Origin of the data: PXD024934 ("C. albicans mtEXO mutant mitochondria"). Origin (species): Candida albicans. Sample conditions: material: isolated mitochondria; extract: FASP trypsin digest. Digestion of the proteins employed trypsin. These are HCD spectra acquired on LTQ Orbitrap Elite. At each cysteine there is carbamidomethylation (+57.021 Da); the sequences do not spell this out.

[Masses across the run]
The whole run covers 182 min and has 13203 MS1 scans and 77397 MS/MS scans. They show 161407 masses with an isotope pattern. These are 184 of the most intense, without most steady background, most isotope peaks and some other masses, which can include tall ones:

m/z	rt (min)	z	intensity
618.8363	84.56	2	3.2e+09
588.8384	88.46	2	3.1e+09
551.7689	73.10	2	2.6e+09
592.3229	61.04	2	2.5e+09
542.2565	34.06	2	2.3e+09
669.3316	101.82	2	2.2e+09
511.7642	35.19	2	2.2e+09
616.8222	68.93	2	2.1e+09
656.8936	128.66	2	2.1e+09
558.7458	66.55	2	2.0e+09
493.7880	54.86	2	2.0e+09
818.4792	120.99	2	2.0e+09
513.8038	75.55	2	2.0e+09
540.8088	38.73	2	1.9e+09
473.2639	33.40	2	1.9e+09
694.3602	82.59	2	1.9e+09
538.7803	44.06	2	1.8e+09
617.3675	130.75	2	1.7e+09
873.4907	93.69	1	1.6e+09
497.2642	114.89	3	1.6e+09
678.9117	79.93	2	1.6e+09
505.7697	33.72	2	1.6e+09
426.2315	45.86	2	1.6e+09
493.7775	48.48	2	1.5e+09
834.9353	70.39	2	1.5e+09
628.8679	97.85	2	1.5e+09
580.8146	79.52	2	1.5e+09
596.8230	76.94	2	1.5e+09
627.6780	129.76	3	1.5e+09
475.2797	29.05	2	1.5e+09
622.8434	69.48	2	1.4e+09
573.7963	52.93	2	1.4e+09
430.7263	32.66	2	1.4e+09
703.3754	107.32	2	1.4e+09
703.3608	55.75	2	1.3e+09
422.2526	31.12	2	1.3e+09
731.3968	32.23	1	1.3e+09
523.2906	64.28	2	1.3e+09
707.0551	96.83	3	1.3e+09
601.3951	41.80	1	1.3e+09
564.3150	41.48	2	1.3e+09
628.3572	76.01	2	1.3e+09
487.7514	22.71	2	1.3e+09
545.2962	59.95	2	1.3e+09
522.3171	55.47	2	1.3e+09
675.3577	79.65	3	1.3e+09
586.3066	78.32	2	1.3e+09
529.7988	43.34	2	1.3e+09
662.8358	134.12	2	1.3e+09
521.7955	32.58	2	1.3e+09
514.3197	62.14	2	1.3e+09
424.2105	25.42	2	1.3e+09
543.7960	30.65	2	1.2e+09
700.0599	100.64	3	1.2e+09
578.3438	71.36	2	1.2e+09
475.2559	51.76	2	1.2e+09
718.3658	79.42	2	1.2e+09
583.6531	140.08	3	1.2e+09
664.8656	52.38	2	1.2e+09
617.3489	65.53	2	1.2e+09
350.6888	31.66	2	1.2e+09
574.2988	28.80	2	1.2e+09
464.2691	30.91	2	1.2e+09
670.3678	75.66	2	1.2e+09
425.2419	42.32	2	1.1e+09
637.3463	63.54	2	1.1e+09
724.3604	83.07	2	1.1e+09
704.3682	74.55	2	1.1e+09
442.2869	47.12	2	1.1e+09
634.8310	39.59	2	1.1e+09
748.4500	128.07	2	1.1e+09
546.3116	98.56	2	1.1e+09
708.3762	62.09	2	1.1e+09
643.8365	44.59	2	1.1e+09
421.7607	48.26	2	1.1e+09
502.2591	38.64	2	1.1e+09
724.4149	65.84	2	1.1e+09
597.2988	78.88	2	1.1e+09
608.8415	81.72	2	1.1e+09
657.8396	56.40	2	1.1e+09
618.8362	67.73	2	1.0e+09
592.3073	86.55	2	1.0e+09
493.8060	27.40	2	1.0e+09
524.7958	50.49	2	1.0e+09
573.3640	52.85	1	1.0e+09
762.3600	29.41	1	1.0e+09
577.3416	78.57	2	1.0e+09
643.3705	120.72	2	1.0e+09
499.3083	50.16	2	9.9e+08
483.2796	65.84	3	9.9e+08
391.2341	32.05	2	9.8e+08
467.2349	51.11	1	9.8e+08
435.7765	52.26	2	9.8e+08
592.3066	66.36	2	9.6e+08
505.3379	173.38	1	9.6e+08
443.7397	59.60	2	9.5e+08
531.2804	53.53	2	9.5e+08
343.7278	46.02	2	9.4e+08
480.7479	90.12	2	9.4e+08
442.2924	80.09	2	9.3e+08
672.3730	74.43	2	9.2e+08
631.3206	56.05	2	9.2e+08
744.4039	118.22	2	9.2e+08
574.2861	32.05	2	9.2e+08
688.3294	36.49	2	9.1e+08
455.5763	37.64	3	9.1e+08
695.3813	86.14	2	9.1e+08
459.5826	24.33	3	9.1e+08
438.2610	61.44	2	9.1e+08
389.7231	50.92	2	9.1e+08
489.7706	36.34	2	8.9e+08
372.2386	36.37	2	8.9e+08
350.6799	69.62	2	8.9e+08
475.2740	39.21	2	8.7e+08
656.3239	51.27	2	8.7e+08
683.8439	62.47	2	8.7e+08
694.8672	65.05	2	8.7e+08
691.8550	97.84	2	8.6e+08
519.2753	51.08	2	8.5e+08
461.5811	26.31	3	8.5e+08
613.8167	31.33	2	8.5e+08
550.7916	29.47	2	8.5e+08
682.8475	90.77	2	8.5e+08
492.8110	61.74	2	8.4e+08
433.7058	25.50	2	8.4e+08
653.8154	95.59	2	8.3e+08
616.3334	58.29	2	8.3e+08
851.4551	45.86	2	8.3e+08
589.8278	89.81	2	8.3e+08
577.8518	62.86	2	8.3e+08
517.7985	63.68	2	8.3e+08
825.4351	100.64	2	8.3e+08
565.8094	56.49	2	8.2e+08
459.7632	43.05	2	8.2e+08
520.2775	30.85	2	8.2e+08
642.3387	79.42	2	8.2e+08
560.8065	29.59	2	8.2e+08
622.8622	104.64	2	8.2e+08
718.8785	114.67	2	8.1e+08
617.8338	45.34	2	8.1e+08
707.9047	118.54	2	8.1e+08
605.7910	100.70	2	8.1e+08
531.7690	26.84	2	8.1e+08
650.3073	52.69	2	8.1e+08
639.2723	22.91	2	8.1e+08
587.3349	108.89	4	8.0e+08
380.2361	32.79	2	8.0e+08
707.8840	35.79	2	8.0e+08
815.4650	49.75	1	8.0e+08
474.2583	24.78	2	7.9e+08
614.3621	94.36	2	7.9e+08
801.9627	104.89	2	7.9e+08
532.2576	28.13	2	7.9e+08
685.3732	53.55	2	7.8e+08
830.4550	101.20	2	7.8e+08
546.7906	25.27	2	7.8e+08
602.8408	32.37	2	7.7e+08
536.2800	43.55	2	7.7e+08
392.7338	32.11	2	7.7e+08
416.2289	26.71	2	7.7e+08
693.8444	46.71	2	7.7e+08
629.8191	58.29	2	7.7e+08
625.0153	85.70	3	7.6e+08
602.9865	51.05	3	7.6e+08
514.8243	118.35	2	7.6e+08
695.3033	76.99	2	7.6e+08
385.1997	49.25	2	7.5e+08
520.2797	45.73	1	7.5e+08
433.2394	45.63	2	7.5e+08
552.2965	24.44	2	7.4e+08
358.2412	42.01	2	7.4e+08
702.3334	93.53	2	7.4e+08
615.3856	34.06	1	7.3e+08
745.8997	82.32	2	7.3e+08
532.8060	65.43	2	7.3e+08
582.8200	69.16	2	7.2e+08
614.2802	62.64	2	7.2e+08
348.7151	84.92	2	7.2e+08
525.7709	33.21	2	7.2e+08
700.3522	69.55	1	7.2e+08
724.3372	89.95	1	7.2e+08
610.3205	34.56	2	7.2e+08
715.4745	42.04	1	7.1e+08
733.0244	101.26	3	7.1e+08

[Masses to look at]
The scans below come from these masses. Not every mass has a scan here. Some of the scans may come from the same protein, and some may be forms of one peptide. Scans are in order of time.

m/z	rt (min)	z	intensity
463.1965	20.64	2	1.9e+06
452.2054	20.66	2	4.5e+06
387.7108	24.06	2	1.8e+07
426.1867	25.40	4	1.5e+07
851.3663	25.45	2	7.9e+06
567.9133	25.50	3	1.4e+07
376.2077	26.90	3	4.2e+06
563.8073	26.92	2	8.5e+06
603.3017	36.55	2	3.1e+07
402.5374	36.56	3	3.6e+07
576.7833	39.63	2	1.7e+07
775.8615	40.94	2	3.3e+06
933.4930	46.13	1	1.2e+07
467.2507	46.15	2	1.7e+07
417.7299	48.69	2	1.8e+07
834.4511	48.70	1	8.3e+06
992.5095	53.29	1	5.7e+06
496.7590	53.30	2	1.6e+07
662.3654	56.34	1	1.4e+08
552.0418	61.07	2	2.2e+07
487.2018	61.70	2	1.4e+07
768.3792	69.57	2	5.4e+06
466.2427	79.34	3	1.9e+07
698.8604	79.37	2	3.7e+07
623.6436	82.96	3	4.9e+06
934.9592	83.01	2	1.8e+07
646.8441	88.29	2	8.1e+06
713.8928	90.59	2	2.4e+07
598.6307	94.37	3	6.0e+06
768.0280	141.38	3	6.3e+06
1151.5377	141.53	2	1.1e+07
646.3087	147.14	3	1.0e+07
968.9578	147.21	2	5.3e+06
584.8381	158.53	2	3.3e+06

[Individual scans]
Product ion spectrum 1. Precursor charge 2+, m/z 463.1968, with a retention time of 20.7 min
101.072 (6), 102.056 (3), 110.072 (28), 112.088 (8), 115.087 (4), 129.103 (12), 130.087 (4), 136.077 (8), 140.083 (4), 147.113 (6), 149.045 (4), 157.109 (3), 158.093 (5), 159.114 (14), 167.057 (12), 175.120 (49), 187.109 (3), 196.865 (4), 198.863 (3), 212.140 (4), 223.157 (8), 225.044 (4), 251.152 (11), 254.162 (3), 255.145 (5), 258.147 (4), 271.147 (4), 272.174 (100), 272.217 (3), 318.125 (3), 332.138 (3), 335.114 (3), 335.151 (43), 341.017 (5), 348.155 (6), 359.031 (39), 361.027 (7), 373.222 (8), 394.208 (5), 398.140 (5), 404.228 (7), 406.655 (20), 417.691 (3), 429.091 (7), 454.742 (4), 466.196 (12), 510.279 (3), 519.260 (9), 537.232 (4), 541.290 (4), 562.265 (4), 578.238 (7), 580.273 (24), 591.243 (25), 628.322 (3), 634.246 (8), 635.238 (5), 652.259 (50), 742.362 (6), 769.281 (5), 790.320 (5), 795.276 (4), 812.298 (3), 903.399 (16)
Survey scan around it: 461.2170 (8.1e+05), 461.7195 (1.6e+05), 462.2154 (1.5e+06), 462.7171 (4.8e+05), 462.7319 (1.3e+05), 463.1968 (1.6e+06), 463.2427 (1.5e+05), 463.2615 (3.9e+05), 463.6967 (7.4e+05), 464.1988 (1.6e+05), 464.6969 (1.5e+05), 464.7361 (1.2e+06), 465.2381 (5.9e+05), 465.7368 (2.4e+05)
Fragment assignments: 175.120 (y1), 335.151 (y2), 578.238 (y4), 812.298 (y6), 406.655 (y6++), 348.155 (b3), 591.243 (b5), 157.109 (y1-H2O), 158.093 (y1-NH3), 318.125 (y2-NH3), 795.276 (y6-NH3), 398.140 (y6-NH3++), 101.072 (imm Q), 112.088 (imm R-NH3)
Peptide call: IPDQDCR with a sodium ion in place of a proton (+21.982 Da); the site is not settled
Match confidence: 0.90
Close rivals: -
Protein: Electron transfer flavoprotein-ubiquinone oxidoreductase (CAALFM_C501960CA, A0A1D8PNB3)

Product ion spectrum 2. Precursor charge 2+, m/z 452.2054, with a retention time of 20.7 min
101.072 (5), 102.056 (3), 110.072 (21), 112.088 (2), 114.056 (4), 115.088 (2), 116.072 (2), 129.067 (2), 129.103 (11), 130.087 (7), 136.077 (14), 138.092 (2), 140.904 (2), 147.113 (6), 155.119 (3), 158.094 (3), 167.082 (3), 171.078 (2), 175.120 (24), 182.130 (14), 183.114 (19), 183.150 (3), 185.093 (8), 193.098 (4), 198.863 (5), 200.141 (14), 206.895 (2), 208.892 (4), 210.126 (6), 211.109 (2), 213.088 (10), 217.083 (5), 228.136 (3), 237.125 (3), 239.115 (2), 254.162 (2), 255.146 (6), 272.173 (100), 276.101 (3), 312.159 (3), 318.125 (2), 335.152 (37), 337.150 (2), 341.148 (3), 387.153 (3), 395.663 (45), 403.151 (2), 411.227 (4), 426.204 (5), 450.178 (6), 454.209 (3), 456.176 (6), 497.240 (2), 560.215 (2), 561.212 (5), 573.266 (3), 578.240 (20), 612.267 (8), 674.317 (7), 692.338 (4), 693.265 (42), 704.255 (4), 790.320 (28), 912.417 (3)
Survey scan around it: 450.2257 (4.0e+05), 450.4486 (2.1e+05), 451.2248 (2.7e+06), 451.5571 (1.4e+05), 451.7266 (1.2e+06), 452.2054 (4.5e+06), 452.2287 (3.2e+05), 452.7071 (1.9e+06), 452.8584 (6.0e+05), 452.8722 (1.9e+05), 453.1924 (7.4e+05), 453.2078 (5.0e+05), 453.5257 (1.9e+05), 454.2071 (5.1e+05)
Relative to scan 1, the neutral mass is about 21.98 Da lighter. Recurring here: that scan's y1, y2 and y4. Moved by the same mass, divided by the ion's charge: that scan's y6 to 790.320, y6++ to 395.663.
Fragment assignments: 175.120 (y1), 335.152 (y2), 450.178 (y3), 578.240 (y4), 693.265 (y5), 790.320 (y6), 395.663 (y6++), 158.094 (y1-NH3), 318.125 (y2-NH3), 561.212 (y4-NH3), 387.153 (y6-NH3++), 183.150 (a2), 341.148 (internal-PDQ), 456.176 (internal-PDQD), 101.072 (imm Q), 112.088 (imm R-NH3)
Peptide call: IPDQDCR
Match confidence: 0.99
Close rivals: -
Protein: Electron transfer flavoprotein-ubiquinone oxidoreductase (CAALFM_C501960CA, A0A1D8PNB3)

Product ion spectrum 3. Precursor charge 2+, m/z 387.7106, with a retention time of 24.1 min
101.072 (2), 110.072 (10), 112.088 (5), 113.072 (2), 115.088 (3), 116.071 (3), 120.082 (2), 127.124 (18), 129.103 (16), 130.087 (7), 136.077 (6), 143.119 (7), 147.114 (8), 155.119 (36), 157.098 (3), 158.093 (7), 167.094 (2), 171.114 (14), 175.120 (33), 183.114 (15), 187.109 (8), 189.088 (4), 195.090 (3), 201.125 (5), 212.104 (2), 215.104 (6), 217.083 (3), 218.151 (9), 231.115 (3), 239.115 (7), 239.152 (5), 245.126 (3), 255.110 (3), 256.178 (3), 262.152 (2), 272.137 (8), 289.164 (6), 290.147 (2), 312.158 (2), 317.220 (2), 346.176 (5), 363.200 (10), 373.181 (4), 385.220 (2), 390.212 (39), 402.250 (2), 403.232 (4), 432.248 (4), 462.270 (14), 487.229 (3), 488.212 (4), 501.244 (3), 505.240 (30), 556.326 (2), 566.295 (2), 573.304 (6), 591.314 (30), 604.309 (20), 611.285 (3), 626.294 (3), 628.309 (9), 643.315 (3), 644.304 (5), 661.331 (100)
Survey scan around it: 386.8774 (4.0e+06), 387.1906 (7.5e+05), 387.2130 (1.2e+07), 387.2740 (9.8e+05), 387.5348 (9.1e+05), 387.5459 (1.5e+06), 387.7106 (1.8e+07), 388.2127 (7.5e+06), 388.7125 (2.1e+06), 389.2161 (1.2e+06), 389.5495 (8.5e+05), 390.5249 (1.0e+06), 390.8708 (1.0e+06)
Fragment assignments: 175.120 (y1), 289.164 (y2), 390.212 (y3), 505.240 (y4), 604.309 (y5), 661.331 (y6), 171.114 (b2), 158.093 (y1-NH3), 272.137 (y2-NH3), 373.181 (y3-NH3), 487.229 (y4-H2O), 488.212 (y4-NH3), 643.315 (y6-H2O), 644.304 (y6-NH3), 143.119 (a2), 129.103 (internal-GV-CO), 157.098 (internal-GV), 187.109 (internal-VD-CO), 189.088 (internal-DT-CO), 215.104 (internal-VD), 217.083 (internal-DT), 112.088 (imm R-NH3)
Peptide call: IGVDTNR
Match confidence: 0.99
Close rivals: -
Protein: glycine--tRNA ligase (GRS1, Q5A2A5)

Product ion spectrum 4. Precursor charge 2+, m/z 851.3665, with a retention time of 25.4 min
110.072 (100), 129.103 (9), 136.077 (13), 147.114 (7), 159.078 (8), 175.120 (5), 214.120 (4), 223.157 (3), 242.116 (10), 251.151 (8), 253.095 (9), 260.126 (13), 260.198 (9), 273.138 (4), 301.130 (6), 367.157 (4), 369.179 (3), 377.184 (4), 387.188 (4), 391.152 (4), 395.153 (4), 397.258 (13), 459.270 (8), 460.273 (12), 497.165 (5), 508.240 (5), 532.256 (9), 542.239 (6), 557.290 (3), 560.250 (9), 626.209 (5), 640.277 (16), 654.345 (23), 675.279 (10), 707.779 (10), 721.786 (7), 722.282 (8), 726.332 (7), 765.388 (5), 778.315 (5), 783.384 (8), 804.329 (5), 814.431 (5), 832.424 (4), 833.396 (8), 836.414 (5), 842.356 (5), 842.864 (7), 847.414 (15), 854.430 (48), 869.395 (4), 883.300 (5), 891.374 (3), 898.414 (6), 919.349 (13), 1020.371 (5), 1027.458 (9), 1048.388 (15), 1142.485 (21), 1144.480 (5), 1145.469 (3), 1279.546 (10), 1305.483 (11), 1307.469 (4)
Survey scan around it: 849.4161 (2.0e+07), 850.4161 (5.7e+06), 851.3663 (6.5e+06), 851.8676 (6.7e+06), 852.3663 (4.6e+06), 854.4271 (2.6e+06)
Fragment assignments: 147.114 (y1), 260.198 (y2), 397.258 (y3), 557.290 (y4), 654.345 (y5), 783.384 (y6), 898.414 (y7), 1027.458 (y8), 1142.485 (y9), 1279.546 (y10), 640.277 (y10++), 159.078 (b2), 260.126 (b3), 560.250 (b5), 675.279 (b6), 804.329 (b7), 919.349 (b8), 1048.388 (b9), 1305.483 (b11), 778.315 (b13++), 129.103 (y1-H2O), 242.116 (b3-H2O), 542.239 (b5-H2O), 532.256 (a5), 842.356 (precursor-H2O++), 223.157 (internal-HL-CO), 251.151 (internal-HL), 253.095 (internal-HD), 273.138 (internal-YH-CO), 301.130 (internal-YH), 395.153 (internal-PCH), 497.165 (internal-HDED), 508.240 (internal-PCHL), 110.072 (imm H), 136.077 (imm Y), 842.864 (precursor-H2O++ 13C)
Peptide call: TGTYHDEDEPCHLK
Match confidence: 0.99
Close rivals: -
Protein: Electron transfer flavoprotein-ubiquinone oxidoreductase (CAALFM_C501960CA, A0A1D8PNB3)

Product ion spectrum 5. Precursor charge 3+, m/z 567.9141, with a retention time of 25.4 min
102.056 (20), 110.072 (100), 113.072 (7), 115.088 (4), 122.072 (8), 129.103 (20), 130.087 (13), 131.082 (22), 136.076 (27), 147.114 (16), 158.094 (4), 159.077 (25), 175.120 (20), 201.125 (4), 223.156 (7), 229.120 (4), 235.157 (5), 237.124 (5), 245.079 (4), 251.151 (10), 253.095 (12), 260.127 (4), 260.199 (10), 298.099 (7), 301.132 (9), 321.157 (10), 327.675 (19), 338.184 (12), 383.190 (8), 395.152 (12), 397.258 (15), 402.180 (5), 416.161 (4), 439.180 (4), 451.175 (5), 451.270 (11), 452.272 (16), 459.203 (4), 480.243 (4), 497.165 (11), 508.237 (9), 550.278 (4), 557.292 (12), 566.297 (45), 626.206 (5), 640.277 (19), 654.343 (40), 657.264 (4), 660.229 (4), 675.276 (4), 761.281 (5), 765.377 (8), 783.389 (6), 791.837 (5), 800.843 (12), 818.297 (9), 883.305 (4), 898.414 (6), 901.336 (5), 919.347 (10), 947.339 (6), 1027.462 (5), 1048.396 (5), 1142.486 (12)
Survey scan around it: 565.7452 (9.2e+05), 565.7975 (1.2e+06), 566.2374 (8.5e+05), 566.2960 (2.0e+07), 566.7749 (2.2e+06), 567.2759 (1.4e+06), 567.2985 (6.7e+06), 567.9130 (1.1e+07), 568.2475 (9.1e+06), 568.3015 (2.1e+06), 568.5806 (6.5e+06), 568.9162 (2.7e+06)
The same neutral mass as scan 4, in a different charge state and at about the same time. The peaks in common include that scan's y3, y4, y5, y6, y7, y8, y9 and y10++.
Fragment assignments: 147.114 (y1), 260.199 (y2), 397.258 (y3), 557.292 (y4), 654.343 (y5), 327.675 (y5++), 783.389 (y6), 898.414 (y7), 1027.462 (y8), 1142.486 (y9), 640.277 (y10++), 800.843 (y13++), 159.077 (b2), 260.127 (b3), 675.276 (b6), 919.347 (b8), 1048.396 (b9), 129.103 (y1-H2O), 130.087 (y1-NH3), 765.377 (y6-H2O), 383.190 (y6-H2O++), 791.837 (y13-H2O++), 657.264 (b6-H2O), 901.336 (b8-H2O), 451.175 (b8-H2O++), 131.082 (a2), 223.156 (internal-HL-CO), 245.079 (internal-DE), 251.151 (internal-HL), 253.095 (internal-HD), 298.099 (internal-CH), 301.132 (internal-YH), 395.152 (internal-PCH), 402.180 (internal-TYH), 416.161 (internal-YHD), 459.203 (internal-GTYH), 497.165 (internal-HDED), 508.237 (internal-PCHL), 102.056 (imm E), 110.072 (imm H), 136.076 (imm Y)
Peptide call: TGTYHDEDEPCHLK
Match confidence: 0.99
Close rivals: -
Protein: Electron transfer flavoprotein-ubiquinone oxidoreductase (CAALFM_C501960CA, A0A1D8PNB3)

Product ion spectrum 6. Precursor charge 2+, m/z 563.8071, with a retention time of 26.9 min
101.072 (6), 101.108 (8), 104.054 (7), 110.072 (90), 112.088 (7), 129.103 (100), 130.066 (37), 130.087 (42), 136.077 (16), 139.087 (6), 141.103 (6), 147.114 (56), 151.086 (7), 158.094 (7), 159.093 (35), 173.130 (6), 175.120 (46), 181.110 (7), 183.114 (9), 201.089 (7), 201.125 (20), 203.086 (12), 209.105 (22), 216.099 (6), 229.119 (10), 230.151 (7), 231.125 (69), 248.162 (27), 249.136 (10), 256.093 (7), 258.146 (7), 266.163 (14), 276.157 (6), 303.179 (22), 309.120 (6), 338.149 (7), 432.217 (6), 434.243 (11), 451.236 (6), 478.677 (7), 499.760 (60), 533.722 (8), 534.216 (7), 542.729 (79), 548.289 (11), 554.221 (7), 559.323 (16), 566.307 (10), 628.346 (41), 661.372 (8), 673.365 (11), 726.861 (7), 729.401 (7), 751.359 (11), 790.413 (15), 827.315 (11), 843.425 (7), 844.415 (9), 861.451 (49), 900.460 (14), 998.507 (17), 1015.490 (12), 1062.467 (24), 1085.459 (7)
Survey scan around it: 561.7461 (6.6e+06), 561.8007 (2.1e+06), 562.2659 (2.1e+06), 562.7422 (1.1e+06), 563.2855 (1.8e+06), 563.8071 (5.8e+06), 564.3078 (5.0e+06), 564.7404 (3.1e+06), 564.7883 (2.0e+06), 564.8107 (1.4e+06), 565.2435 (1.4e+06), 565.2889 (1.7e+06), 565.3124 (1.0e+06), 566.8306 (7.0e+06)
Fragment assignments: 147.114 (y1), 248.162 (y2), 434.243 (y3), 548.289 (y4), 661.372 (y5), 790.413 (y6), 861.451 (y7), 998.507 (y8), 499.760 (y8++), 266.163 (b2), 129.103 (y1-H2O), 130.087 (y1-NH3), 230.151 (y2-H2O), 249.136 (b2-NH3), 101.108 (a1), 338.149 (internal-HAE), 451.236 (internal-HAEL), 110.072 (imm H), 159.093 (imm W)
Peptide call: KHAELNWTK
Match confidence: 0.99
Close rivals: -
Protein: Electron transfer flavoprotein-ubiquinone oxidoreductase (CAALFM_C501960CA, A0A1D8PNB3)

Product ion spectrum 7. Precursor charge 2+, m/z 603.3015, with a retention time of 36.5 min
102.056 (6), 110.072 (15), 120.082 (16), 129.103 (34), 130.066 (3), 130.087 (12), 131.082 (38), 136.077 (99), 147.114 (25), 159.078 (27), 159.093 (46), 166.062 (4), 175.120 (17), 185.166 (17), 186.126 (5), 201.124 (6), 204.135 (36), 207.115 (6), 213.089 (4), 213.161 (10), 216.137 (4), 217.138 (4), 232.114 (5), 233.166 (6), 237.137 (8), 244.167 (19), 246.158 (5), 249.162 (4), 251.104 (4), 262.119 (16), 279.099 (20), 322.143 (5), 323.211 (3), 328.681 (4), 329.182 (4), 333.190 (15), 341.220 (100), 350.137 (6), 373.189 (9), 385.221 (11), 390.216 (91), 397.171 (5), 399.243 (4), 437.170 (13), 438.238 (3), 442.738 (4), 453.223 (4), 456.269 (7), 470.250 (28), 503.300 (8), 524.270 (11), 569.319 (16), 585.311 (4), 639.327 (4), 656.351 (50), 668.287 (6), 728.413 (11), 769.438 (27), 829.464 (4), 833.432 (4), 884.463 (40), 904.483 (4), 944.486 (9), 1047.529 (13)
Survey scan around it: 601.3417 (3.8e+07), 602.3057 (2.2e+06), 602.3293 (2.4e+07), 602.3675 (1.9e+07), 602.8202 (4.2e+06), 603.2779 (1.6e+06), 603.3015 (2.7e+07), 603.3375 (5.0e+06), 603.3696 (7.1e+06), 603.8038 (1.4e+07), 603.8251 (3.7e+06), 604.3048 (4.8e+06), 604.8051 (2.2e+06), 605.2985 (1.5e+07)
Fragment assignments: 175.120 (y1), 246.158 (y2), 333.190 (y3), 470.250 (y4), 569.319 (y5), 656.351 (y6), 328.681 (y6++), 769.438 (y7), 385.221 (y7++), 884.463 (y8), 442.738 (y8++), 1047.529 (y9), 524.270 (y9++), 159.078 (b2), 322.143 (b3), 437.170 (b4), 453.223 (y4-NH3), 639.327 (y6-NH3), 131.082 (a2), 201.124 (internal-LS), 237.137 (internal-VH), 251.104 (internal-YD-CO), 279.099 (internal-YD), 350.137 (internal-AYD), 110.072 (imm H), 136.077 (imm Y)
Peptide call: SAYDLSVHSAR
Match confidence: 0.99
Close rivals: -
Protein: glycine--tRNA ligase (GRS1, Q5A2A5)

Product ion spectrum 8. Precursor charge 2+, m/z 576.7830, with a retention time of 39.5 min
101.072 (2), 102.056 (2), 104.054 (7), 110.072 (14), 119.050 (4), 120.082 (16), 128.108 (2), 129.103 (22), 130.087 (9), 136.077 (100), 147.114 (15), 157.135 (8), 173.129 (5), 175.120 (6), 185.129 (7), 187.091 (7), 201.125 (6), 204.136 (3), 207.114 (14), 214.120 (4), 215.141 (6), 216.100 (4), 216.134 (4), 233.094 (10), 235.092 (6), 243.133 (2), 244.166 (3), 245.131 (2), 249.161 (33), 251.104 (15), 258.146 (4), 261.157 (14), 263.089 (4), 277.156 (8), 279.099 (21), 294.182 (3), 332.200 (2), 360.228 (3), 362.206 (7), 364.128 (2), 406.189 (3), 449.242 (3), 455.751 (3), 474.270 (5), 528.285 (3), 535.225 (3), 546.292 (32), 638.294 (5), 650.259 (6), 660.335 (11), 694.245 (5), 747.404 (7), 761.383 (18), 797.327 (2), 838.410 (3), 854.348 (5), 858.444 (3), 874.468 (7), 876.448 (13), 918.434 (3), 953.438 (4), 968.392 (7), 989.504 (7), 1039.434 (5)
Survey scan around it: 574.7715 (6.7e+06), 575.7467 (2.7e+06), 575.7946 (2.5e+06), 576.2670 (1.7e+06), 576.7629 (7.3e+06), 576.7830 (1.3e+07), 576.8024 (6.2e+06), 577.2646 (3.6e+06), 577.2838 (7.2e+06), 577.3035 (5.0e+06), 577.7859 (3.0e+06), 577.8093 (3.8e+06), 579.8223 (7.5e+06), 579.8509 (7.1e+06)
Fragment assignments: 147.114 (y1), 204.136 (y2), 261.157 (y3), 362.206 (y4), 449.242 (y5), 546.292 (y6), 660.335 (y7), 761.383 (y8), 874.468 (y9), 989.504 (y10), 279.099 (b2), 129.103 (y1-H2O), 130.087 (y1-NH3), 528.285 (y6-H2O), 251.104 (a2), 215.141 (internal-IT), 216.100 (internal-TN), 136.077 (imm Y)
Peptide call: YDITNPSTGGK
Match confidence: 0.99
Close rivals: -
Protein: glycine--tRNA ligase (GRS1, Q5A2A5)
Apparently also in the isolation window: YLESSVNVNK, 2+, precursor 576.80. Ions: 277.156 (b2), 360.228 (y3), 474.270 (y4), 747.404 (y7), 876.448 (y8)

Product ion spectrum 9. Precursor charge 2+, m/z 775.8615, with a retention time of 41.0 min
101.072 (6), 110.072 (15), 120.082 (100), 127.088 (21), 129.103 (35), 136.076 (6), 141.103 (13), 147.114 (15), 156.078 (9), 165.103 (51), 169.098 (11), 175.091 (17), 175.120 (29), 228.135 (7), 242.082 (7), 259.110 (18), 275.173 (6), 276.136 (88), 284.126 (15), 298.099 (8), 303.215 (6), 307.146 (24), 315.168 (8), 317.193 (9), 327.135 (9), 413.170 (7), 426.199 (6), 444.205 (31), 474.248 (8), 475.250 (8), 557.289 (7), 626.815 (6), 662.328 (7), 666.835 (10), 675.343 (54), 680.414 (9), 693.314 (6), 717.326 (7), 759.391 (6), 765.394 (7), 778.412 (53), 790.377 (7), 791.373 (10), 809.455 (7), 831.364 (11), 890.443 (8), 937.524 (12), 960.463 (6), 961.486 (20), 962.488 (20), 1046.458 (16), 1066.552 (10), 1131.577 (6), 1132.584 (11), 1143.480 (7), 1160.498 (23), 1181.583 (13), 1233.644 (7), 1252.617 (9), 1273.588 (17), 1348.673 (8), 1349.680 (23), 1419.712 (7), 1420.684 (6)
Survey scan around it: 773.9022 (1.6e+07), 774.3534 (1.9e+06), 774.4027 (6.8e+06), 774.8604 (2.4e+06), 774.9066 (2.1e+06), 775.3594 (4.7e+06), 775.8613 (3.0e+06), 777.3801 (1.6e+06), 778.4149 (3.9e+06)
Fragment assignments: 147.114 (y1), 307.146 (y2), 444.205 (y3), 557.289 (y4), 717.326 (y5), 831.364 (y6), 1046.458 (y8), 1160.498 (y9), 1273.588 (y10), 276.136 (b2), 129.103 (y1-H2O), 1143.480 (y9-NH3), 259.110 (b2-NH3), 315.168 (internal-INS), 101.072 (imm Q), 110.072 (imm H), 120.082 (imm F)
Peptide call: FQINSQNCIHCK isolated at M+2
Match confidence: 0.99
Close rivals: -
Protein: Electron transfer flavoprotein-ubiquinone oxidoreductase (CAALFM_C501960CA, A0A1D8PNB3)

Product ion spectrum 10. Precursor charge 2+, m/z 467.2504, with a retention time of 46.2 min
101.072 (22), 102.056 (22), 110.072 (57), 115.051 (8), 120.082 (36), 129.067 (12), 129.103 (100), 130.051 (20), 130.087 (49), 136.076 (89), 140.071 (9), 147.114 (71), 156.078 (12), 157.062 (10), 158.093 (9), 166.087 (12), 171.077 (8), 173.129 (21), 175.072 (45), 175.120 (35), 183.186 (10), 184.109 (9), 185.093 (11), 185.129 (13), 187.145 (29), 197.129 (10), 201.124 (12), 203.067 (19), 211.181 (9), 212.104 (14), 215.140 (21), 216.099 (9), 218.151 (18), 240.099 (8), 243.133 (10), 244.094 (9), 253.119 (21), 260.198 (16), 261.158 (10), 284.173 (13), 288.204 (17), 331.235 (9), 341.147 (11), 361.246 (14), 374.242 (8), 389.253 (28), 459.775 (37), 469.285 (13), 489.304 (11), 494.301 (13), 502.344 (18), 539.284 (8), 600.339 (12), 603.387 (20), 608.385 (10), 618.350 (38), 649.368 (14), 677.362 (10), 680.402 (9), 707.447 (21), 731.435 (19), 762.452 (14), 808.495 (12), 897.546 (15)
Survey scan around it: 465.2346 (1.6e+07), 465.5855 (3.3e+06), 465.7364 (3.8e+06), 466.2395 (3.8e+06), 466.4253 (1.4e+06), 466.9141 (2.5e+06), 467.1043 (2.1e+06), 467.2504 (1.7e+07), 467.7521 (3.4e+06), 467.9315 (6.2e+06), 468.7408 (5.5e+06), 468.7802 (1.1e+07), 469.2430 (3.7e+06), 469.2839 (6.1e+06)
Fragment assignments: 147.114 (y1), 260.198 (y2), 361.246 (y3), 489.304 (y4), 618.350 (y5), 731.435 (y6), 203.067 (b2), 129.103 (y1-H2O), 130.087 (y1-NH3), 600.339 (y5-H2O), 175.072 (a2), 101.072 (imm Q), 102.056 (imm E)
Peptide call: DSLEQTLK
Match confidence: 0.99
Close rivals: -
Protein: glycine--tRNA ligase (GRS1, Q5A2A5)

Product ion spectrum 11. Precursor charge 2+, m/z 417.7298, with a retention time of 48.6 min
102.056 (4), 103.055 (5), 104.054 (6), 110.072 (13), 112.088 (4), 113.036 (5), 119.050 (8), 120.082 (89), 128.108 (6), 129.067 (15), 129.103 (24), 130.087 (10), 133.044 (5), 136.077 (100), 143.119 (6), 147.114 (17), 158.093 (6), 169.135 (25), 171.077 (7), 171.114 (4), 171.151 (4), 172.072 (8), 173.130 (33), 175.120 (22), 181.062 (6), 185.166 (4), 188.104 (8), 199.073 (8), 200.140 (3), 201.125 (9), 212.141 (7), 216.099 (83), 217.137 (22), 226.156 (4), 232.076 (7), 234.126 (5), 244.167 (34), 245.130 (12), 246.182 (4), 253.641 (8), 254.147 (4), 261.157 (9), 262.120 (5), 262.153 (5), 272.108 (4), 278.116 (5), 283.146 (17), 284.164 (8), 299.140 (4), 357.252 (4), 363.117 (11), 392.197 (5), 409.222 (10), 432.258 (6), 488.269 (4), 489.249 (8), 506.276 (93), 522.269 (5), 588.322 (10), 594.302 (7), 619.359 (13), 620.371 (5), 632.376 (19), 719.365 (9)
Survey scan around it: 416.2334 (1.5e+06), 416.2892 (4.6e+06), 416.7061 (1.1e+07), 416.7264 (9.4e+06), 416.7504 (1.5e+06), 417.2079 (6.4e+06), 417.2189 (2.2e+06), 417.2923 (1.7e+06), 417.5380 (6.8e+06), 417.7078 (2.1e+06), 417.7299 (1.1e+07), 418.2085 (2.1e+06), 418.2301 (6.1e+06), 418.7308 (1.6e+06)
Fragment assignments: 175.120 (y1), 262.153 (y2), 409.222 (y3), 506.276 (y4), 253.641 (y4++), 619.359 (y5), 216.099 (b2), 158.093 (y1-NH3), 392.197 (y3-NH3), 488.269 (y4-H2O), 489.249 (y4-NH3), 245.130 (y4-NH3++), 199.073 (b2-NH3), 188.104 (a2), 112.088 (imm R-NH3), 120.082 (imm F)
Peptide call: TNIPFSR
Match confidence: 0.99
Close rivals: -
Protein: glycine--tRNA ligase (GRS1, Q5A2A5)

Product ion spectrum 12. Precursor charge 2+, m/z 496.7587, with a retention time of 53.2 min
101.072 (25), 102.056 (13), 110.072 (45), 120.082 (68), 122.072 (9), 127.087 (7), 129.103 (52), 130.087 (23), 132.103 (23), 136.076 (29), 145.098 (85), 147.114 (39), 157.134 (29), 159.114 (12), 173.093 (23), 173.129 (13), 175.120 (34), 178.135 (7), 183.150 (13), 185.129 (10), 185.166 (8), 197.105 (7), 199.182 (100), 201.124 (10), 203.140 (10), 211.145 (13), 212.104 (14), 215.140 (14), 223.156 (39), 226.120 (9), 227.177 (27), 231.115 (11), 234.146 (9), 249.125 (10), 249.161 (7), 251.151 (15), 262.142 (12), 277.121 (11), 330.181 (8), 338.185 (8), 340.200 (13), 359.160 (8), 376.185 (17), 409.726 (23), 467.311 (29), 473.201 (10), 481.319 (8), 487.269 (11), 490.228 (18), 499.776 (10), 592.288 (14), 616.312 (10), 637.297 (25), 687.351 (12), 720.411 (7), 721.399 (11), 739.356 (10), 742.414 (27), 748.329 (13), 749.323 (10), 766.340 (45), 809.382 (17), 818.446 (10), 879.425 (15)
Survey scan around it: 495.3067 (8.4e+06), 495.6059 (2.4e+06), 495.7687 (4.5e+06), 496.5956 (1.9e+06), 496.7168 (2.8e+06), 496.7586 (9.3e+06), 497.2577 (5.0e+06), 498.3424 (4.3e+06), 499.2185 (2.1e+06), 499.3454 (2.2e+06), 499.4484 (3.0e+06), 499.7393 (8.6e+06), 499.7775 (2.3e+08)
Fragment assignments: 147.114 (y1), 262.142 (y2), 376.185 (y3), 490.228 (y4), 637.297 (y5), 766.340 (y6), 879.425 (y7), 227.177 (b2), 129.103 (y1-H2O), 130.087 (y1-NH3), 359.160 (y3-NH3), 473.201 (y4-NH3), 748.329 (y6-H2O), 199.182 (a2), 102.056 (imm E), 120.082 (imm F)
Peptide call: LLEFNNDK
Match confidence: 0.99
Close rivals: -
Protein: glycine--tRNA ligase (GRS1, Q5A2A5)

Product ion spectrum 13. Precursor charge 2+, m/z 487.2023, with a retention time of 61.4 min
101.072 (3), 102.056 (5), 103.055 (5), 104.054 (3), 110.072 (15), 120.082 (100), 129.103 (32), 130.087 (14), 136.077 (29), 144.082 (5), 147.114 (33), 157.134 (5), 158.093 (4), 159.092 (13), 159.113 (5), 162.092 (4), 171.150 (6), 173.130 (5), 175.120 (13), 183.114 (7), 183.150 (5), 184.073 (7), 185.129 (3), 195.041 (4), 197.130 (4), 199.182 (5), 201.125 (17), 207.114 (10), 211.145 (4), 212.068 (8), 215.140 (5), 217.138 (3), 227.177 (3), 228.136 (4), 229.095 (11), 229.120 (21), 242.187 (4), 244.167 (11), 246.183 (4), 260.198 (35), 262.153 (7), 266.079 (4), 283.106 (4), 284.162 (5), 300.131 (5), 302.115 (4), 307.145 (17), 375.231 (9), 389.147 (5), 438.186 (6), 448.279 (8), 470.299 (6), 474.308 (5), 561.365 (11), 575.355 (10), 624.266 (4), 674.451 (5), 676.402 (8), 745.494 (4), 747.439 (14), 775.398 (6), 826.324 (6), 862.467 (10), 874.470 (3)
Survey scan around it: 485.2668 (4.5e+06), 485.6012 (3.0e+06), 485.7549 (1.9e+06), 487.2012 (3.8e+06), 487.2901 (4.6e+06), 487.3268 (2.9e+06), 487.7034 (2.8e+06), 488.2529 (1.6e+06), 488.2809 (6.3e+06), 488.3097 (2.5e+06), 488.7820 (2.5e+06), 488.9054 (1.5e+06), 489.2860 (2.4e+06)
Fragment assignments: 147.114 (y1), 307.145 (y2), 438.186 (y3), 624.266 (y4), 826.324 (y6), 129.103 (y1-H2O), 130.087 (y1-NH3), 207.114 (a2), 389.147 (internal-SDW), 104.054 (imm M), 120.082 (imm F), 159.092 (imm W)
Peptide call: FSDWMCK
Match confidence: 0.99
Close rivals: -
Protein: glycine--tRNA ligase (GRS1, Q5A2A5)

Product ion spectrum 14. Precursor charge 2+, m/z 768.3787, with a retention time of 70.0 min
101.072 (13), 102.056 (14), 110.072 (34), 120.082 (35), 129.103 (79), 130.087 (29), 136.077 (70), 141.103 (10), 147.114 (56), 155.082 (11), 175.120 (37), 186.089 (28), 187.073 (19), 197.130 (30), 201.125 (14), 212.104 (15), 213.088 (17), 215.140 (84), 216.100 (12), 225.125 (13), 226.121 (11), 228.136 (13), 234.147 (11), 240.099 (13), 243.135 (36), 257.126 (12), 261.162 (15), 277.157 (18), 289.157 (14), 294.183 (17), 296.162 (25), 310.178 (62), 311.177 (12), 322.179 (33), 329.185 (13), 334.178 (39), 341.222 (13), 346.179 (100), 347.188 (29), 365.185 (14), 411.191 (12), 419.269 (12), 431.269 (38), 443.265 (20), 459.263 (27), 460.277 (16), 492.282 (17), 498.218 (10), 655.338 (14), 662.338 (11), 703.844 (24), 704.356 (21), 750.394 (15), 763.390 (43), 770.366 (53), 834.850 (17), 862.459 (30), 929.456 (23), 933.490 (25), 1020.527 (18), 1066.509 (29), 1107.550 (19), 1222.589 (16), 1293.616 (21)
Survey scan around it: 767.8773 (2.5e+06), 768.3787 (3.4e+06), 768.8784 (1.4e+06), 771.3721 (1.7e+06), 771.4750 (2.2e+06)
Fragment assignments: none
Peptide call: unassigned

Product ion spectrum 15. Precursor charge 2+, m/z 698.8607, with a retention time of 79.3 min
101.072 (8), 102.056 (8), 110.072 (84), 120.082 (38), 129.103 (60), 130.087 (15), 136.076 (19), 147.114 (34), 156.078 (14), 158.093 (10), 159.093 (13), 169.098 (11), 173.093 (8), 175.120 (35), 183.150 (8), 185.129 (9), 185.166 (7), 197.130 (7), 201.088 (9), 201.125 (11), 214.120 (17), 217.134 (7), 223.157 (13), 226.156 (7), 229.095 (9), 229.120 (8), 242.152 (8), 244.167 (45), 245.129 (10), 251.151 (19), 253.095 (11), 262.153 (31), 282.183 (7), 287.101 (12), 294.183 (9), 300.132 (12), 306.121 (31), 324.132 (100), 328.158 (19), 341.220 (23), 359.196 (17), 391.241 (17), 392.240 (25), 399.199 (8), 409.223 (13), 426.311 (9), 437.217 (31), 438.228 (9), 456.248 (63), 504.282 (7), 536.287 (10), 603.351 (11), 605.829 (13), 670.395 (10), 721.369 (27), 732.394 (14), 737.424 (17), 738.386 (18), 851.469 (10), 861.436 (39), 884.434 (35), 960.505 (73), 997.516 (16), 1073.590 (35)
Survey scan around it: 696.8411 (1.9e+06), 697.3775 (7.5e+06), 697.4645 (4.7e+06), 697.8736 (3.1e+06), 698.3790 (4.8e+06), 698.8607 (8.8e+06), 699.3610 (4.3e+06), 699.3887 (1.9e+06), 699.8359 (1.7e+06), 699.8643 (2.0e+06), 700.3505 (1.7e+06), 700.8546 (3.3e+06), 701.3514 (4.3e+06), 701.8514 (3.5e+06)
Fragment assignments: 175.120 (y1), 262.153 (y2), 504.282 (y4), 603.351 (y5), 732.394 (y6), 861.436 (y7), 960.505 (y8), 1073.590 (y9), 605.829 (y10++), 324.132 (b3), 437.217 (b4), 536.287 (b5), 158.093 (y1-NH3), 245.129 (y2-NH3), 306.121 (b3-H2O), 409.223 (a4), 201.125 (internal-VE-CO), 223.157 (internal-HL-CO), 229.120 (internal-VE), 251.151 (internal-HL), 253.095 (internal-DH), 102.056 (imm E), 110.072 (imm H)
Peptide call: ADHLVEEVLESR
Match confidence: 0.99
Close rivals: -
Protein: glycine--tRNA ligase (GRS1, Q5A2A5)

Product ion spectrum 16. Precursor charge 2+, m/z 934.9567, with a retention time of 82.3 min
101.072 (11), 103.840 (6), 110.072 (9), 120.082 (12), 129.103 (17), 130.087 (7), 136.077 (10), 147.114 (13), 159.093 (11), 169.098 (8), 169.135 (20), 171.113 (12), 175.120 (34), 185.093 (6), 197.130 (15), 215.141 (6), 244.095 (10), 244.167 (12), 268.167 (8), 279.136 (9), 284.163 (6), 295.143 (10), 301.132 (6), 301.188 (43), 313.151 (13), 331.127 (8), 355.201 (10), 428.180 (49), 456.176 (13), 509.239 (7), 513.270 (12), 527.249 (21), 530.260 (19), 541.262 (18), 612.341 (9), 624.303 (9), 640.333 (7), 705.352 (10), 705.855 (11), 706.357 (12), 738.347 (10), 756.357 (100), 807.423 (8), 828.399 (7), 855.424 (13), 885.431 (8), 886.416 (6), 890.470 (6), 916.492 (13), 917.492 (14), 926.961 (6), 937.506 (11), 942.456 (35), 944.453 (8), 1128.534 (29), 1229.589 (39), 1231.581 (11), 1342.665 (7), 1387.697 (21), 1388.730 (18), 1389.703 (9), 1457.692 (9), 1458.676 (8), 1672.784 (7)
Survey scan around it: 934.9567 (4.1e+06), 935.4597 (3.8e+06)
Fragment assignments: 147.114 (y1), 244.167 (y2), 301.188 (y3), 530.260 (y6), 756.357 (y8), 855.424 (y9), 942.456 (y10), 1128.534 (y11), 1229.589 (y12), 1342.665 (y13), 1457.692 (y14), 1672.784 (y16), 885.431 (y17++), 197.130 (b2), 284.163 (b3), 527.249 (b5), 640.333 (b6), 129.103 (y1-H2O), 130.087 (y1-NH3), 738.347 (y8-H2O), 509.239 (b5-H2O), 169.135 (a2), 612.341 (a6), 185.093 (internal-PS), 215.141 (internal-IT), 244.095 (internal-QD), 295.143 (internal-PSQ-H2O), 313.151 (internal-PSQ), 331.127 (internal-SQD), 428.180 (internal-PSQD), 456.176 (internal-PEGGD), 541.262 (internal-PSQDI), 101.072 (imm Q), 159.093 (imm W)
Peptide call: VPSQDITWSVPEGGDGPK
Match confidence: 0.99
Close rivals: -
Protein: Electron transfer flavoprotein-ubiquinone oxidoreductase (CAALFM_C501960CA, A0A1D8PNB3)

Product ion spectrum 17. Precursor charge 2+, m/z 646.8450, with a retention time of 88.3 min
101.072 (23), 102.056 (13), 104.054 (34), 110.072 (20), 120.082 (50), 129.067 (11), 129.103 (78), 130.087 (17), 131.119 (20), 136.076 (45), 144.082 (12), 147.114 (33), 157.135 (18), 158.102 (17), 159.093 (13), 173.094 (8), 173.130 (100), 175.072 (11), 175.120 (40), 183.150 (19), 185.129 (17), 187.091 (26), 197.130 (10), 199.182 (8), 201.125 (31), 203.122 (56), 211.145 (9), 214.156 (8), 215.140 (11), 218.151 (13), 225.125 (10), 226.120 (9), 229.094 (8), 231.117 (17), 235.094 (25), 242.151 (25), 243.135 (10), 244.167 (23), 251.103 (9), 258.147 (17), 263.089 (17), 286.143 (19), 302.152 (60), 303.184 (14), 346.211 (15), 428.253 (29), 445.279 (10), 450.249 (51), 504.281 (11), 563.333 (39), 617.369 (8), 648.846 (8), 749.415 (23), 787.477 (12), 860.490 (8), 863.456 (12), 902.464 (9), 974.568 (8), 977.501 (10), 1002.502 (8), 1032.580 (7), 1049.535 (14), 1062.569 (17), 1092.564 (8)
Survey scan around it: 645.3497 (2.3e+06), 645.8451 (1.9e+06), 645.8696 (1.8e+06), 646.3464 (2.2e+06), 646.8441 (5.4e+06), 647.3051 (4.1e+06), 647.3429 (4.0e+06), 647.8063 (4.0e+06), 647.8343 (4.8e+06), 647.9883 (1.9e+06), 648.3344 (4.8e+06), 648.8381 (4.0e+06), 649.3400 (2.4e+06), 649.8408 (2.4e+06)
Fragment assignments: 147.114 (y1), 218.151 (y2), 1092.564 (y9), 201.125 (b2), 129.103 (y1-H2O), 130.087 (y1-NH3), 173.130 (a2), 102.056 (imm E), 120.082 (imm F)
Peptide call: TVENFEIEIAK
Match confidence: 0.90
Close rivals: -
Protein: glycine--tRNA ligase (GRS1, Q5A2A5)
Apparently also in the isolation window: DSNNNWIFQR, 2+, precursor 647.31. Ions: 175.120 (y1), 450.249 (y3), 563.333 (y4), 749.415 (y5), 863.456 (y6), 977.501 (y7)

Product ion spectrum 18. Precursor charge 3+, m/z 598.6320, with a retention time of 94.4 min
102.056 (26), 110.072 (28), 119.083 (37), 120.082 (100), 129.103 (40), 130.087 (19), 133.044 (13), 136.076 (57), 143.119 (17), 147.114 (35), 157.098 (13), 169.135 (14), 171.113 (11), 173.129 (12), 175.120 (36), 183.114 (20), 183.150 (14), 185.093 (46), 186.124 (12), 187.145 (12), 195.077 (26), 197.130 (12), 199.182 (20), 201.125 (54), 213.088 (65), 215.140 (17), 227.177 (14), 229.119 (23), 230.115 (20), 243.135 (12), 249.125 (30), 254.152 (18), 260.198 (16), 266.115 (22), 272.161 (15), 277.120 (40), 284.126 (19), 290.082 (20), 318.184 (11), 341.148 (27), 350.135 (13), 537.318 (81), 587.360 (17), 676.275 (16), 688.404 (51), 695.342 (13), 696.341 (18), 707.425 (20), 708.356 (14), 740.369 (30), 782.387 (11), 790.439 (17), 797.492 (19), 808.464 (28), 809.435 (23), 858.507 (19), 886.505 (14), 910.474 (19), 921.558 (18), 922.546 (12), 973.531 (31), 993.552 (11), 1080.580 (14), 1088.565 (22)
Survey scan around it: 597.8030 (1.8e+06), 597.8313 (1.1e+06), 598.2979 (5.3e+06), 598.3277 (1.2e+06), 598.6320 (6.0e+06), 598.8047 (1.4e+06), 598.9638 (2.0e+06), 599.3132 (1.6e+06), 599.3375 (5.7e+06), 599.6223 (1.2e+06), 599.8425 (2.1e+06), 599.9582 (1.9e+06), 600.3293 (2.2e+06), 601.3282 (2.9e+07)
Fragment assignments: 147.114 (y1), 790.439 (y7), 782.387 (y13++), 230.115 (b2), 129.103 (y1-H2O), 130.087 (y1-NH3), 886.505 (y8-NH3), 213.088 (b2-NH3), 102.056 (imm E), 133.044 (imm C(cam))
Peptide call: TQCELEELGKELSEK isolated at M+1
Match confidence: 0.40
Close rivals: none of these, 0.60
Protein: glycine--tRNA ligase (GRS1, Q5A2A5), if the peptide is right

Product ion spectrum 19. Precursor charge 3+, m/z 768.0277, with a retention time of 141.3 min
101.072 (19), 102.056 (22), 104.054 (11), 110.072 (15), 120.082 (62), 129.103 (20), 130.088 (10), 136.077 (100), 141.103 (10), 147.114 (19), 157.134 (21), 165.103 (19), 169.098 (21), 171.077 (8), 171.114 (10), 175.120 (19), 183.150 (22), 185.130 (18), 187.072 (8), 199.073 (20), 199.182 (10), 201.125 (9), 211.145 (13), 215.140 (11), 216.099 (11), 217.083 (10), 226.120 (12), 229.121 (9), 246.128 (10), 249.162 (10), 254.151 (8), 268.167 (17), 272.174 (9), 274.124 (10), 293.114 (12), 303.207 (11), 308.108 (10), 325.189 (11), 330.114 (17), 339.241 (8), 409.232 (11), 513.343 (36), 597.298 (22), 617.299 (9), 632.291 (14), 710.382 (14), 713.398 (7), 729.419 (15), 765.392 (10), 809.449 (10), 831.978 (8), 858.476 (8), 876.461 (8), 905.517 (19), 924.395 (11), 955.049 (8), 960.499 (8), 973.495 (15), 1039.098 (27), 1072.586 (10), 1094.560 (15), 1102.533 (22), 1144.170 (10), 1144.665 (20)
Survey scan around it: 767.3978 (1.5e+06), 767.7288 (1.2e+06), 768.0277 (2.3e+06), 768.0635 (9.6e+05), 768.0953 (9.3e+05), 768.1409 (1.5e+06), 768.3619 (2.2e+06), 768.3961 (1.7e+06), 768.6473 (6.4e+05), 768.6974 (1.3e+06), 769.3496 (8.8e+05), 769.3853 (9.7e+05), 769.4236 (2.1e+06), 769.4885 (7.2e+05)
Fragment assignments: 147.114 (y1), 303.207 (y3), 513.343 (y5), 729.419 (y7), 973.495 (y9), 1102.533 (y10), 308.108 (b2), 632.291 (b6), 924.395 (b8), 129.103 (y1-H2O), 130.088 (y1-NH3), 226.120 (internal-PAG), 268.167 (internal-PLG), 325.189 (internal-PAGV), 617.299 (internal-PAGVYE), 102.056 (imm E), 120.082 (imm F), 136.077 (imm Y)
Peptide call: FCPAGVYEYIEDESEPLGVK
Match confidence: 0.90
Close rivals: -
Protein: Electron transfer flavoprotein-ubiquinone oxidoreductase (CAALFM_C501960CA, A0A1D8PNB3)

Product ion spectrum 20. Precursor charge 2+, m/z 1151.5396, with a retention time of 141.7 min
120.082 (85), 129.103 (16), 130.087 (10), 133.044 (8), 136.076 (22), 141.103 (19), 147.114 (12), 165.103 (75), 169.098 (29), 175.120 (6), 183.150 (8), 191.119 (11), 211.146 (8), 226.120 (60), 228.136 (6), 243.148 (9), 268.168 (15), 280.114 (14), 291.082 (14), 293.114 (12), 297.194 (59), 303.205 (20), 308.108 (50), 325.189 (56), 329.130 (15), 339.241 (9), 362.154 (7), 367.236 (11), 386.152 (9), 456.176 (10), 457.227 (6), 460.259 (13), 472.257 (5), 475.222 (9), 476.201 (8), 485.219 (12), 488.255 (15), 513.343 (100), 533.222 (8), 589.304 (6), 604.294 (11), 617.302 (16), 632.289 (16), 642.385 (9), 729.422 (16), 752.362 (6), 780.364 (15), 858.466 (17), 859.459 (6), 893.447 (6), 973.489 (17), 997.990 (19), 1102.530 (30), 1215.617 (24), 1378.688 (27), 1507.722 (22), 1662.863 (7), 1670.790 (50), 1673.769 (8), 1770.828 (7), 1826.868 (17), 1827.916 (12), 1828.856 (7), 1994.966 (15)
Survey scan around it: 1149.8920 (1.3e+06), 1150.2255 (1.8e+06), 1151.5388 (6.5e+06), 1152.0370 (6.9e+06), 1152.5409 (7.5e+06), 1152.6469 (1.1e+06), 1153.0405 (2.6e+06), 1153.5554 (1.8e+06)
Same neutral mass as scan 19, in a different charge state and at about the same time. Shared peaks include that scan's b2, b6, y1, y3, y5, y7, y9 and y10.
Fragment assignments: 147.114 (y1), 303.205 (y3), 513.343 (y5), 642.385 (y6), 729.422 (y7), 858.466 (y8), 973.489 (y9), 1102.530 (y10), 1215.617 (y11), 1378.688 (y12), 1507.722 (y13), 1670.790 (y14), 1826.868 (y16), 1994.966 (y18), 997.990 (y18++), 308.108 (b2), 476.201 (b4), 533.222 (b5), 632.289 (b6), 129.103 (y1-H2O), 130.087 (y1-NH3), 280.114 (a2), 604.294 (a6), 141.103 (internal-PA-CO), 169.098 (internal-PA), 183.150 (internal-PL-CO), 211.146 (internal-PL), 226.120 (internal-PAG), 228.136 (internal-AGV), 268.168 (internal-PLG), 293.114 (internal-YE), 325.189 (internal-PAGV), 329.130 (internal-CPA), 367.236 (internal-PLGV), 386.152 (internal-CPAG), 456.176 (internal-YEY), 488.255 (internal-PAGVY), 120.082 (imm F), 133.044 (imm C(cam)), 136.076 (imm Y)
Peptide call: FCPAGVYEYIEDESEPLGVK
Match confidence: 0.99
Close rivals: -
Protein: Electron transfer flavoprotein-ubiquinone oxidoreductase (CAALFM_C501960CA, A0A1D8PNB3)

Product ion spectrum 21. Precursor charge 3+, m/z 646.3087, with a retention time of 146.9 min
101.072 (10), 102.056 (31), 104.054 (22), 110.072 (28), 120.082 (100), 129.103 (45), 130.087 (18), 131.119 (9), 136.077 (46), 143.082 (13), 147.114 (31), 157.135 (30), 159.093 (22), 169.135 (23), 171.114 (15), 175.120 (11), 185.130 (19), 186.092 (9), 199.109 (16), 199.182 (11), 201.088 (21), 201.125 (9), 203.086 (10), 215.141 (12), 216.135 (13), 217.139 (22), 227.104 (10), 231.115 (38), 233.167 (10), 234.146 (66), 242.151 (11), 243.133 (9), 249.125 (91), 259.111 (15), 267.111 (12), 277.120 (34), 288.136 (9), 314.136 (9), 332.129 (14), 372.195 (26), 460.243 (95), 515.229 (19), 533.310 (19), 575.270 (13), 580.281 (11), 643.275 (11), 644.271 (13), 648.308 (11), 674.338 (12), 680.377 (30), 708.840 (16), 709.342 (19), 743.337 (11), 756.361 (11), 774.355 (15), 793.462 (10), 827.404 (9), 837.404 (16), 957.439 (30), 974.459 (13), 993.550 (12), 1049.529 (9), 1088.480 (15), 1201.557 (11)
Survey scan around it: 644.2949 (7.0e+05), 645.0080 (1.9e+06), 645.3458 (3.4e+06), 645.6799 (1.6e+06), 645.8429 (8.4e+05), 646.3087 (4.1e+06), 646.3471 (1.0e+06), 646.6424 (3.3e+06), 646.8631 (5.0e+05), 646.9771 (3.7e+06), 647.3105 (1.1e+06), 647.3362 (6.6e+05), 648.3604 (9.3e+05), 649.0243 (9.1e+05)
Fragment assignments: 147.114 (y1), 234.146 (y2), 460.243 (y4), 575.270 (y5), 288.136 (y5++), 674.338 (y6), 837.404 (y7), 974.459 (y8), 708.840 (y12++), 774.355 (y13++), 277.120 (b2), 129.103 (y1-H2O), 130.087 (y1-NH3), 216.135 (y2-H2O), 957.439 (y8-NH3), 259.111 (b2-H2O), 372.195 (b3-H2O), 102.056 (a1), 249.125 (a2), 199.109 (internal-PE-CO), 201.088 (internal-AE), 203.086 (internal-MA), 227.104 (internal-PE), 267.111 (internal-EH), 314.136 (internal-PES), 332.129 (internal-MAE), 515.229 (internal-HYVD), 104.054 (imm M), 110.072 (imm H), 120.082 (imm F), 136.077 (imm Y), 709.342 (y12++ 13C)
Peptide call: EFLMAEIEHYVDPESK
Match confidence: 0.99
Close rivals: -
Protein: glycine--tRNA ligase (GRS1, Q5A2A5)

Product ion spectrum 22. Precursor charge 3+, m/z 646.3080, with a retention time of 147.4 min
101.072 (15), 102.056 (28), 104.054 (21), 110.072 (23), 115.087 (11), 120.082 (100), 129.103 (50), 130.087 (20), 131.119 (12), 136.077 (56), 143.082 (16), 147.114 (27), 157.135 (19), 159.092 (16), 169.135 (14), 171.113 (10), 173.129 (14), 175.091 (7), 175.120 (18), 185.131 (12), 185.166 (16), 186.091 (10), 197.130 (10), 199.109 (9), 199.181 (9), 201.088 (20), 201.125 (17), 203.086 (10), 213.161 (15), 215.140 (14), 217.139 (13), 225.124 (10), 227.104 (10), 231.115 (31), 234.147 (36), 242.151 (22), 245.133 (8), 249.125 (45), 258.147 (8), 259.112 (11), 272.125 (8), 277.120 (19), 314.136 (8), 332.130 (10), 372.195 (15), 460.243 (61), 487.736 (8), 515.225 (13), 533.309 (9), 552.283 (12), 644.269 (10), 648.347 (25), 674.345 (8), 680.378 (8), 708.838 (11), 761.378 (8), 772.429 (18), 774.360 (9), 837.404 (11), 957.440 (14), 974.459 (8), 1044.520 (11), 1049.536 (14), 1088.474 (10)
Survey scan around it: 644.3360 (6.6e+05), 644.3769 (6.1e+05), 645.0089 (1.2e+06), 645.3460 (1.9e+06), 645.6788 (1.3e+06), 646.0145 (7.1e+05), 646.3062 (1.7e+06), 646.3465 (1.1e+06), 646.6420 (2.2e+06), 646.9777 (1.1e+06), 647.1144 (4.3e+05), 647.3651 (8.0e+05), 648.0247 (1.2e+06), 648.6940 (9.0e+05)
The same precursor as scan 21. The peaks in common include scan 21's y1, y2, y4, y6, y7, y8, y12++ and y13++.
Fragment assignments: 147.114 (y1), 234.147 (y2), 460.243 (y4), 674.345 (y6), 837.404 (y7), 974.459 (y8), 487.736 (y8++), 708.838 (y12++), 774.360 (y13++), 277.120 (b2), 129.103 (y1-H2O), 130.087 (y1-NH3), 957.440 (y8-NH3), 259.112 (b2-H2O), 372.195 (b3-H2O), 102.056 (a1), 249.125 (a2), 175.091 (internal-MA-CO), 199.109 (internal-PE-CO), 201.088 (internal-AE), 203.086 (internal-MA), 217.139 (internal-LM-CO), 227.104 (internal-PE), 245.133 (internal-LM), 314.136 (internal-PES), 332.130 (internal-MAE), 515.225 (internal-HYVD), 104.054 (imm M), 110.072 (imm H), 120.082 (imm F), 136.077 (imm Y)
Peptide call: EFLMAEIEHYVDPESK
Match confidence: 0.99
Close rivals: -
Protein: glycine--tRNA ligase (GRS1, Q5A2A5)

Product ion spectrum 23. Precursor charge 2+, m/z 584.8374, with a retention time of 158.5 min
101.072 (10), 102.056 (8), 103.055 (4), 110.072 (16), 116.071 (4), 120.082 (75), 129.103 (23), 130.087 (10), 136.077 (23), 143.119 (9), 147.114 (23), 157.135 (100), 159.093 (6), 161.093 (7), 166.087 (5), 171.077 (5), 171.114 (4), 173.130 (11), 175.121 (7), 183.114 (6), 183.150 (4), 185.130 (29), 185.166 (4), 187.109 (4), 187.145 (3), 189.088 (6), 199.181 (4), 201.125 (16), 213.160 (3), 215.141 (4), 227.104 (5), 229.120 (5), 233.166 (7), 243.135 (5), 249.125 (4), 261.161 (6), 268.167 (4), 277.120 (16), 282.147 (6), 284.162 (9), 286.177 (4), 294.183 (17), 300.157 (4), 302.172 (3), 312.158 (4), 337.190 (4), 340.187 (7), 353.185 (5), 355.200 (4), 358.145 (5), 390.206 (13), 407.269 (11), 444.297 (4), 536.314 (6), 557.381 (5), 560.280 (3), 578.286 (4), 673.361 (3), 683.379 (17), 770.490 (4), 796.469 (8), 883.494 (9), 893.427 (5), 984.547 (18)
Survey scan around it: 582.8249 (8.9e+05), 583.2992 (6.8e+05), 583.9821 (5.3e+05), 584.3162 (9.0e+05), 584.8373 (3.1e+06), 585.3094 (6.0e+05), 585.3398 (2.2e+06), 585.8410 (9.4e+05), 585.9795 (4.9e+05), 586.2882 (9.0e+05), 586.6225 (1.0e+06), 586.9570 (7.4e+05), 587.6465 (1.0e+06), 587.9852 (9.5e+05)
Fragment assignments: 147.114 (y1), 294.183 (y2), 407.269 (y3), 536.314 (y4), 683.379 (y5), 796.469 (y6), 883.494 (y7), 984.547 (y8), 185.130 (b2), 286.177 (b3), 129.103 (y1-H2O), 130.087 (y1-NH3), 268.167 (b3-H2O), 355.200 (b4-H2O), 157.135 (a2), 161.093 (internal-TS-CO), 171.077 (internal-TS-H2O), 173.130 (internal-SI-CO), 183.114 (internal-SI-H2O), 187.145 (internal-IT-CO), 189.088 (internal-TS), 201.125 (internal-SI), 215.141 (internal-IT), 233.166 (internal-IF-CO), 243.135 (internal-EL), 249.125 (internal-FE-CO), 261.161 (internal-IF), 277.120 (internal-FE), 284.162 (internal-ITS-H2O), 302.172 (internal-ITS), 390.206 (internal-IFE), 102.056 (imm E), 120.082 (imm F)
Peptide call: AITSIFELFK
Match confidence: 0.99
Close rivals: -
Protein: Mismatch repair ATPase (MSH2, Q5A102)

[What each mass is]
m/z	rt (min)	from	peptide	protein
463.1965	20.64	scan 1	IPDQDCR and a sodium ion in place of a proton (+21.982 Da), position not fixed by the fragments	Electron transfer flavoprotein-ubiquinone oxidoreductase (A0A1D8PNB3)
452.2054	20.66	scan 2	IPDQDCR	Electron transfer flavoprotein-ubiquinone oxidoreductase (A0A1D8PNB3)
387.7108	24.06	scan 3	IGVDTNR	GRS1
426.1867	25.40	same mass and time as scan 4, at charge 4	TGTYHDEDEPCHLK	Electron transfer flavoprotein-ubiquinone oxidoreductase (A0A1D8PNB3)
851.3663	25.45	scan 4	TGTYHDEDEPCHLK	Electron transfer flavoprotein-ubiquinone oxidoreductase (A0A1D8PNB3)
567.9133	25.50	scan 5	TGTYHDEDEPCHLK	Electron transfer flavoprotein-ubiquinone oxidoreductase (A0A1D8PNB3)
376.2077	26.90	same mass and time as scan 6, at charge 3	KHAELNWTK	Electron transfer flavoprotein-ubiquinone oxidoreductase (A0A1D8PNB3)
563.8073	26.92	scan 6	KHAELNWTK	Electron transfer flavoprotein-ubiquinone oxidoreductase (A0A1D8PNB3)
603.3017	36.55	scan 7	SAYDLSVHSAR	GRS1
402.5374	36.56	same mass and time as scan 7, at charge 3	SAYDLSVHSAR	GRS1
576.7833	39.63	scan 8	YDITNPSTGGK	GRS1
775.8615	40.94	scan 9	FQINSQNCIHCK isolated at M+2	Electron transfer flavoprotein-ubiquinone oxidoreductase (A0A1D8PNB3)
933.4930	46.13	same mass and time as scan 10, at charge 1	DSLEQTLK	GRS1
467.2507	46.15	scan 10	DSLEQTLK	GRS1
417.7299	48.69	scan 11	TNIPFSR	GRS1
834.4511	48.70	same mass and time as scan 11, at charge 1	TNIPFSR	GRS1
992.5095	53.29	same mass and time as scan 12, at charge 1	LLEFNNDK	GRS1
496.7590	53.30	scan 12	LLEFNNDK	GRS1
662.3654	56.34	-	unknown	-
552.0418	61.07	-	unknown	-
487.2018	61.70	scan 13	FSDWMCK	GRS1
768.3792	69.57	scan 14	unknown	-
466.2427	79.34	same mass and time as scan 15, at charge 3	ADHLVEEVLESR	GRS1
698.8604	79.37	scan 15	ADHLVEEVLESR	GRS1
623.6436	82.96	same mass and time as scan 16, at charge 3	VPSQDITWSVPEGGDGPK	Electron transfer flavoprotein-ubiquinone oxidoreductase (A0A1D8PNB3)
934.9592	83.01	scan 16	VPSQDITWSVPEGGDGPK	Electron transfer flavoprotein-ubiquinone oxidoreductase (A0A1D8PNB3)
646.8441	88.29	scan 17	TVENFEIEIAK	GRS1
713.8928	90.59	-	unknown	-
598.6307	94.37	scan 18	TQCELEELGKELSEK isolated at M+1 (only a guess)	GRS1, if the peptide is right
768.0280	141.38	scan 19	FCPAGVYEYIEDESEPLGVK	Electron transfer flavoprotein-ubiquinone oxidoreductase (A0A1D8PNB3)
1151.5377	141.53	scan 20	FCPAGVYEYIEDESEPLGVK	Electron transfer flavoprotein-ubiquinone oxidoreductase (A0A1D8PNB3)
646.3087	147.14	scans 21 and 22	EFLMAEIEHYVDPESK	GRS1
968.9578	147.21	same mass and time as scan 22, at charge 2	EFLMAEIEHYVDPESK	GRS1
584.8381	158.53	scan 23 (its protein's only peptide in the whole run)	AITSIFELFK	MSH2 (rests on one peptide)

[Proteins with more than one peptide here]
- Scans 1, 2, 4, 5, 6, 9, 16, 19 and 20: 6 peptides of Electron transfer flavoprotein-ubiquinone oxidoreductase (CAALFM_C501960CA, A0A1D8PNB3). These scans cover residues 532-561, 569-600 and 606-623 of its 627 residues.
- Scans 3, 7, 8, 10, 11, 12, 13, 15, 17, 21 and 22: 10 peptides of glycine--tRNA ligase (GRS1, Q5A2A5). These scans cover residues 6-20, 89-95, 105-116, 181-191, 231-238, 265-280, 341-347, 386-396 and 412-422 of its 652 residues. Scan 18 may belong here too.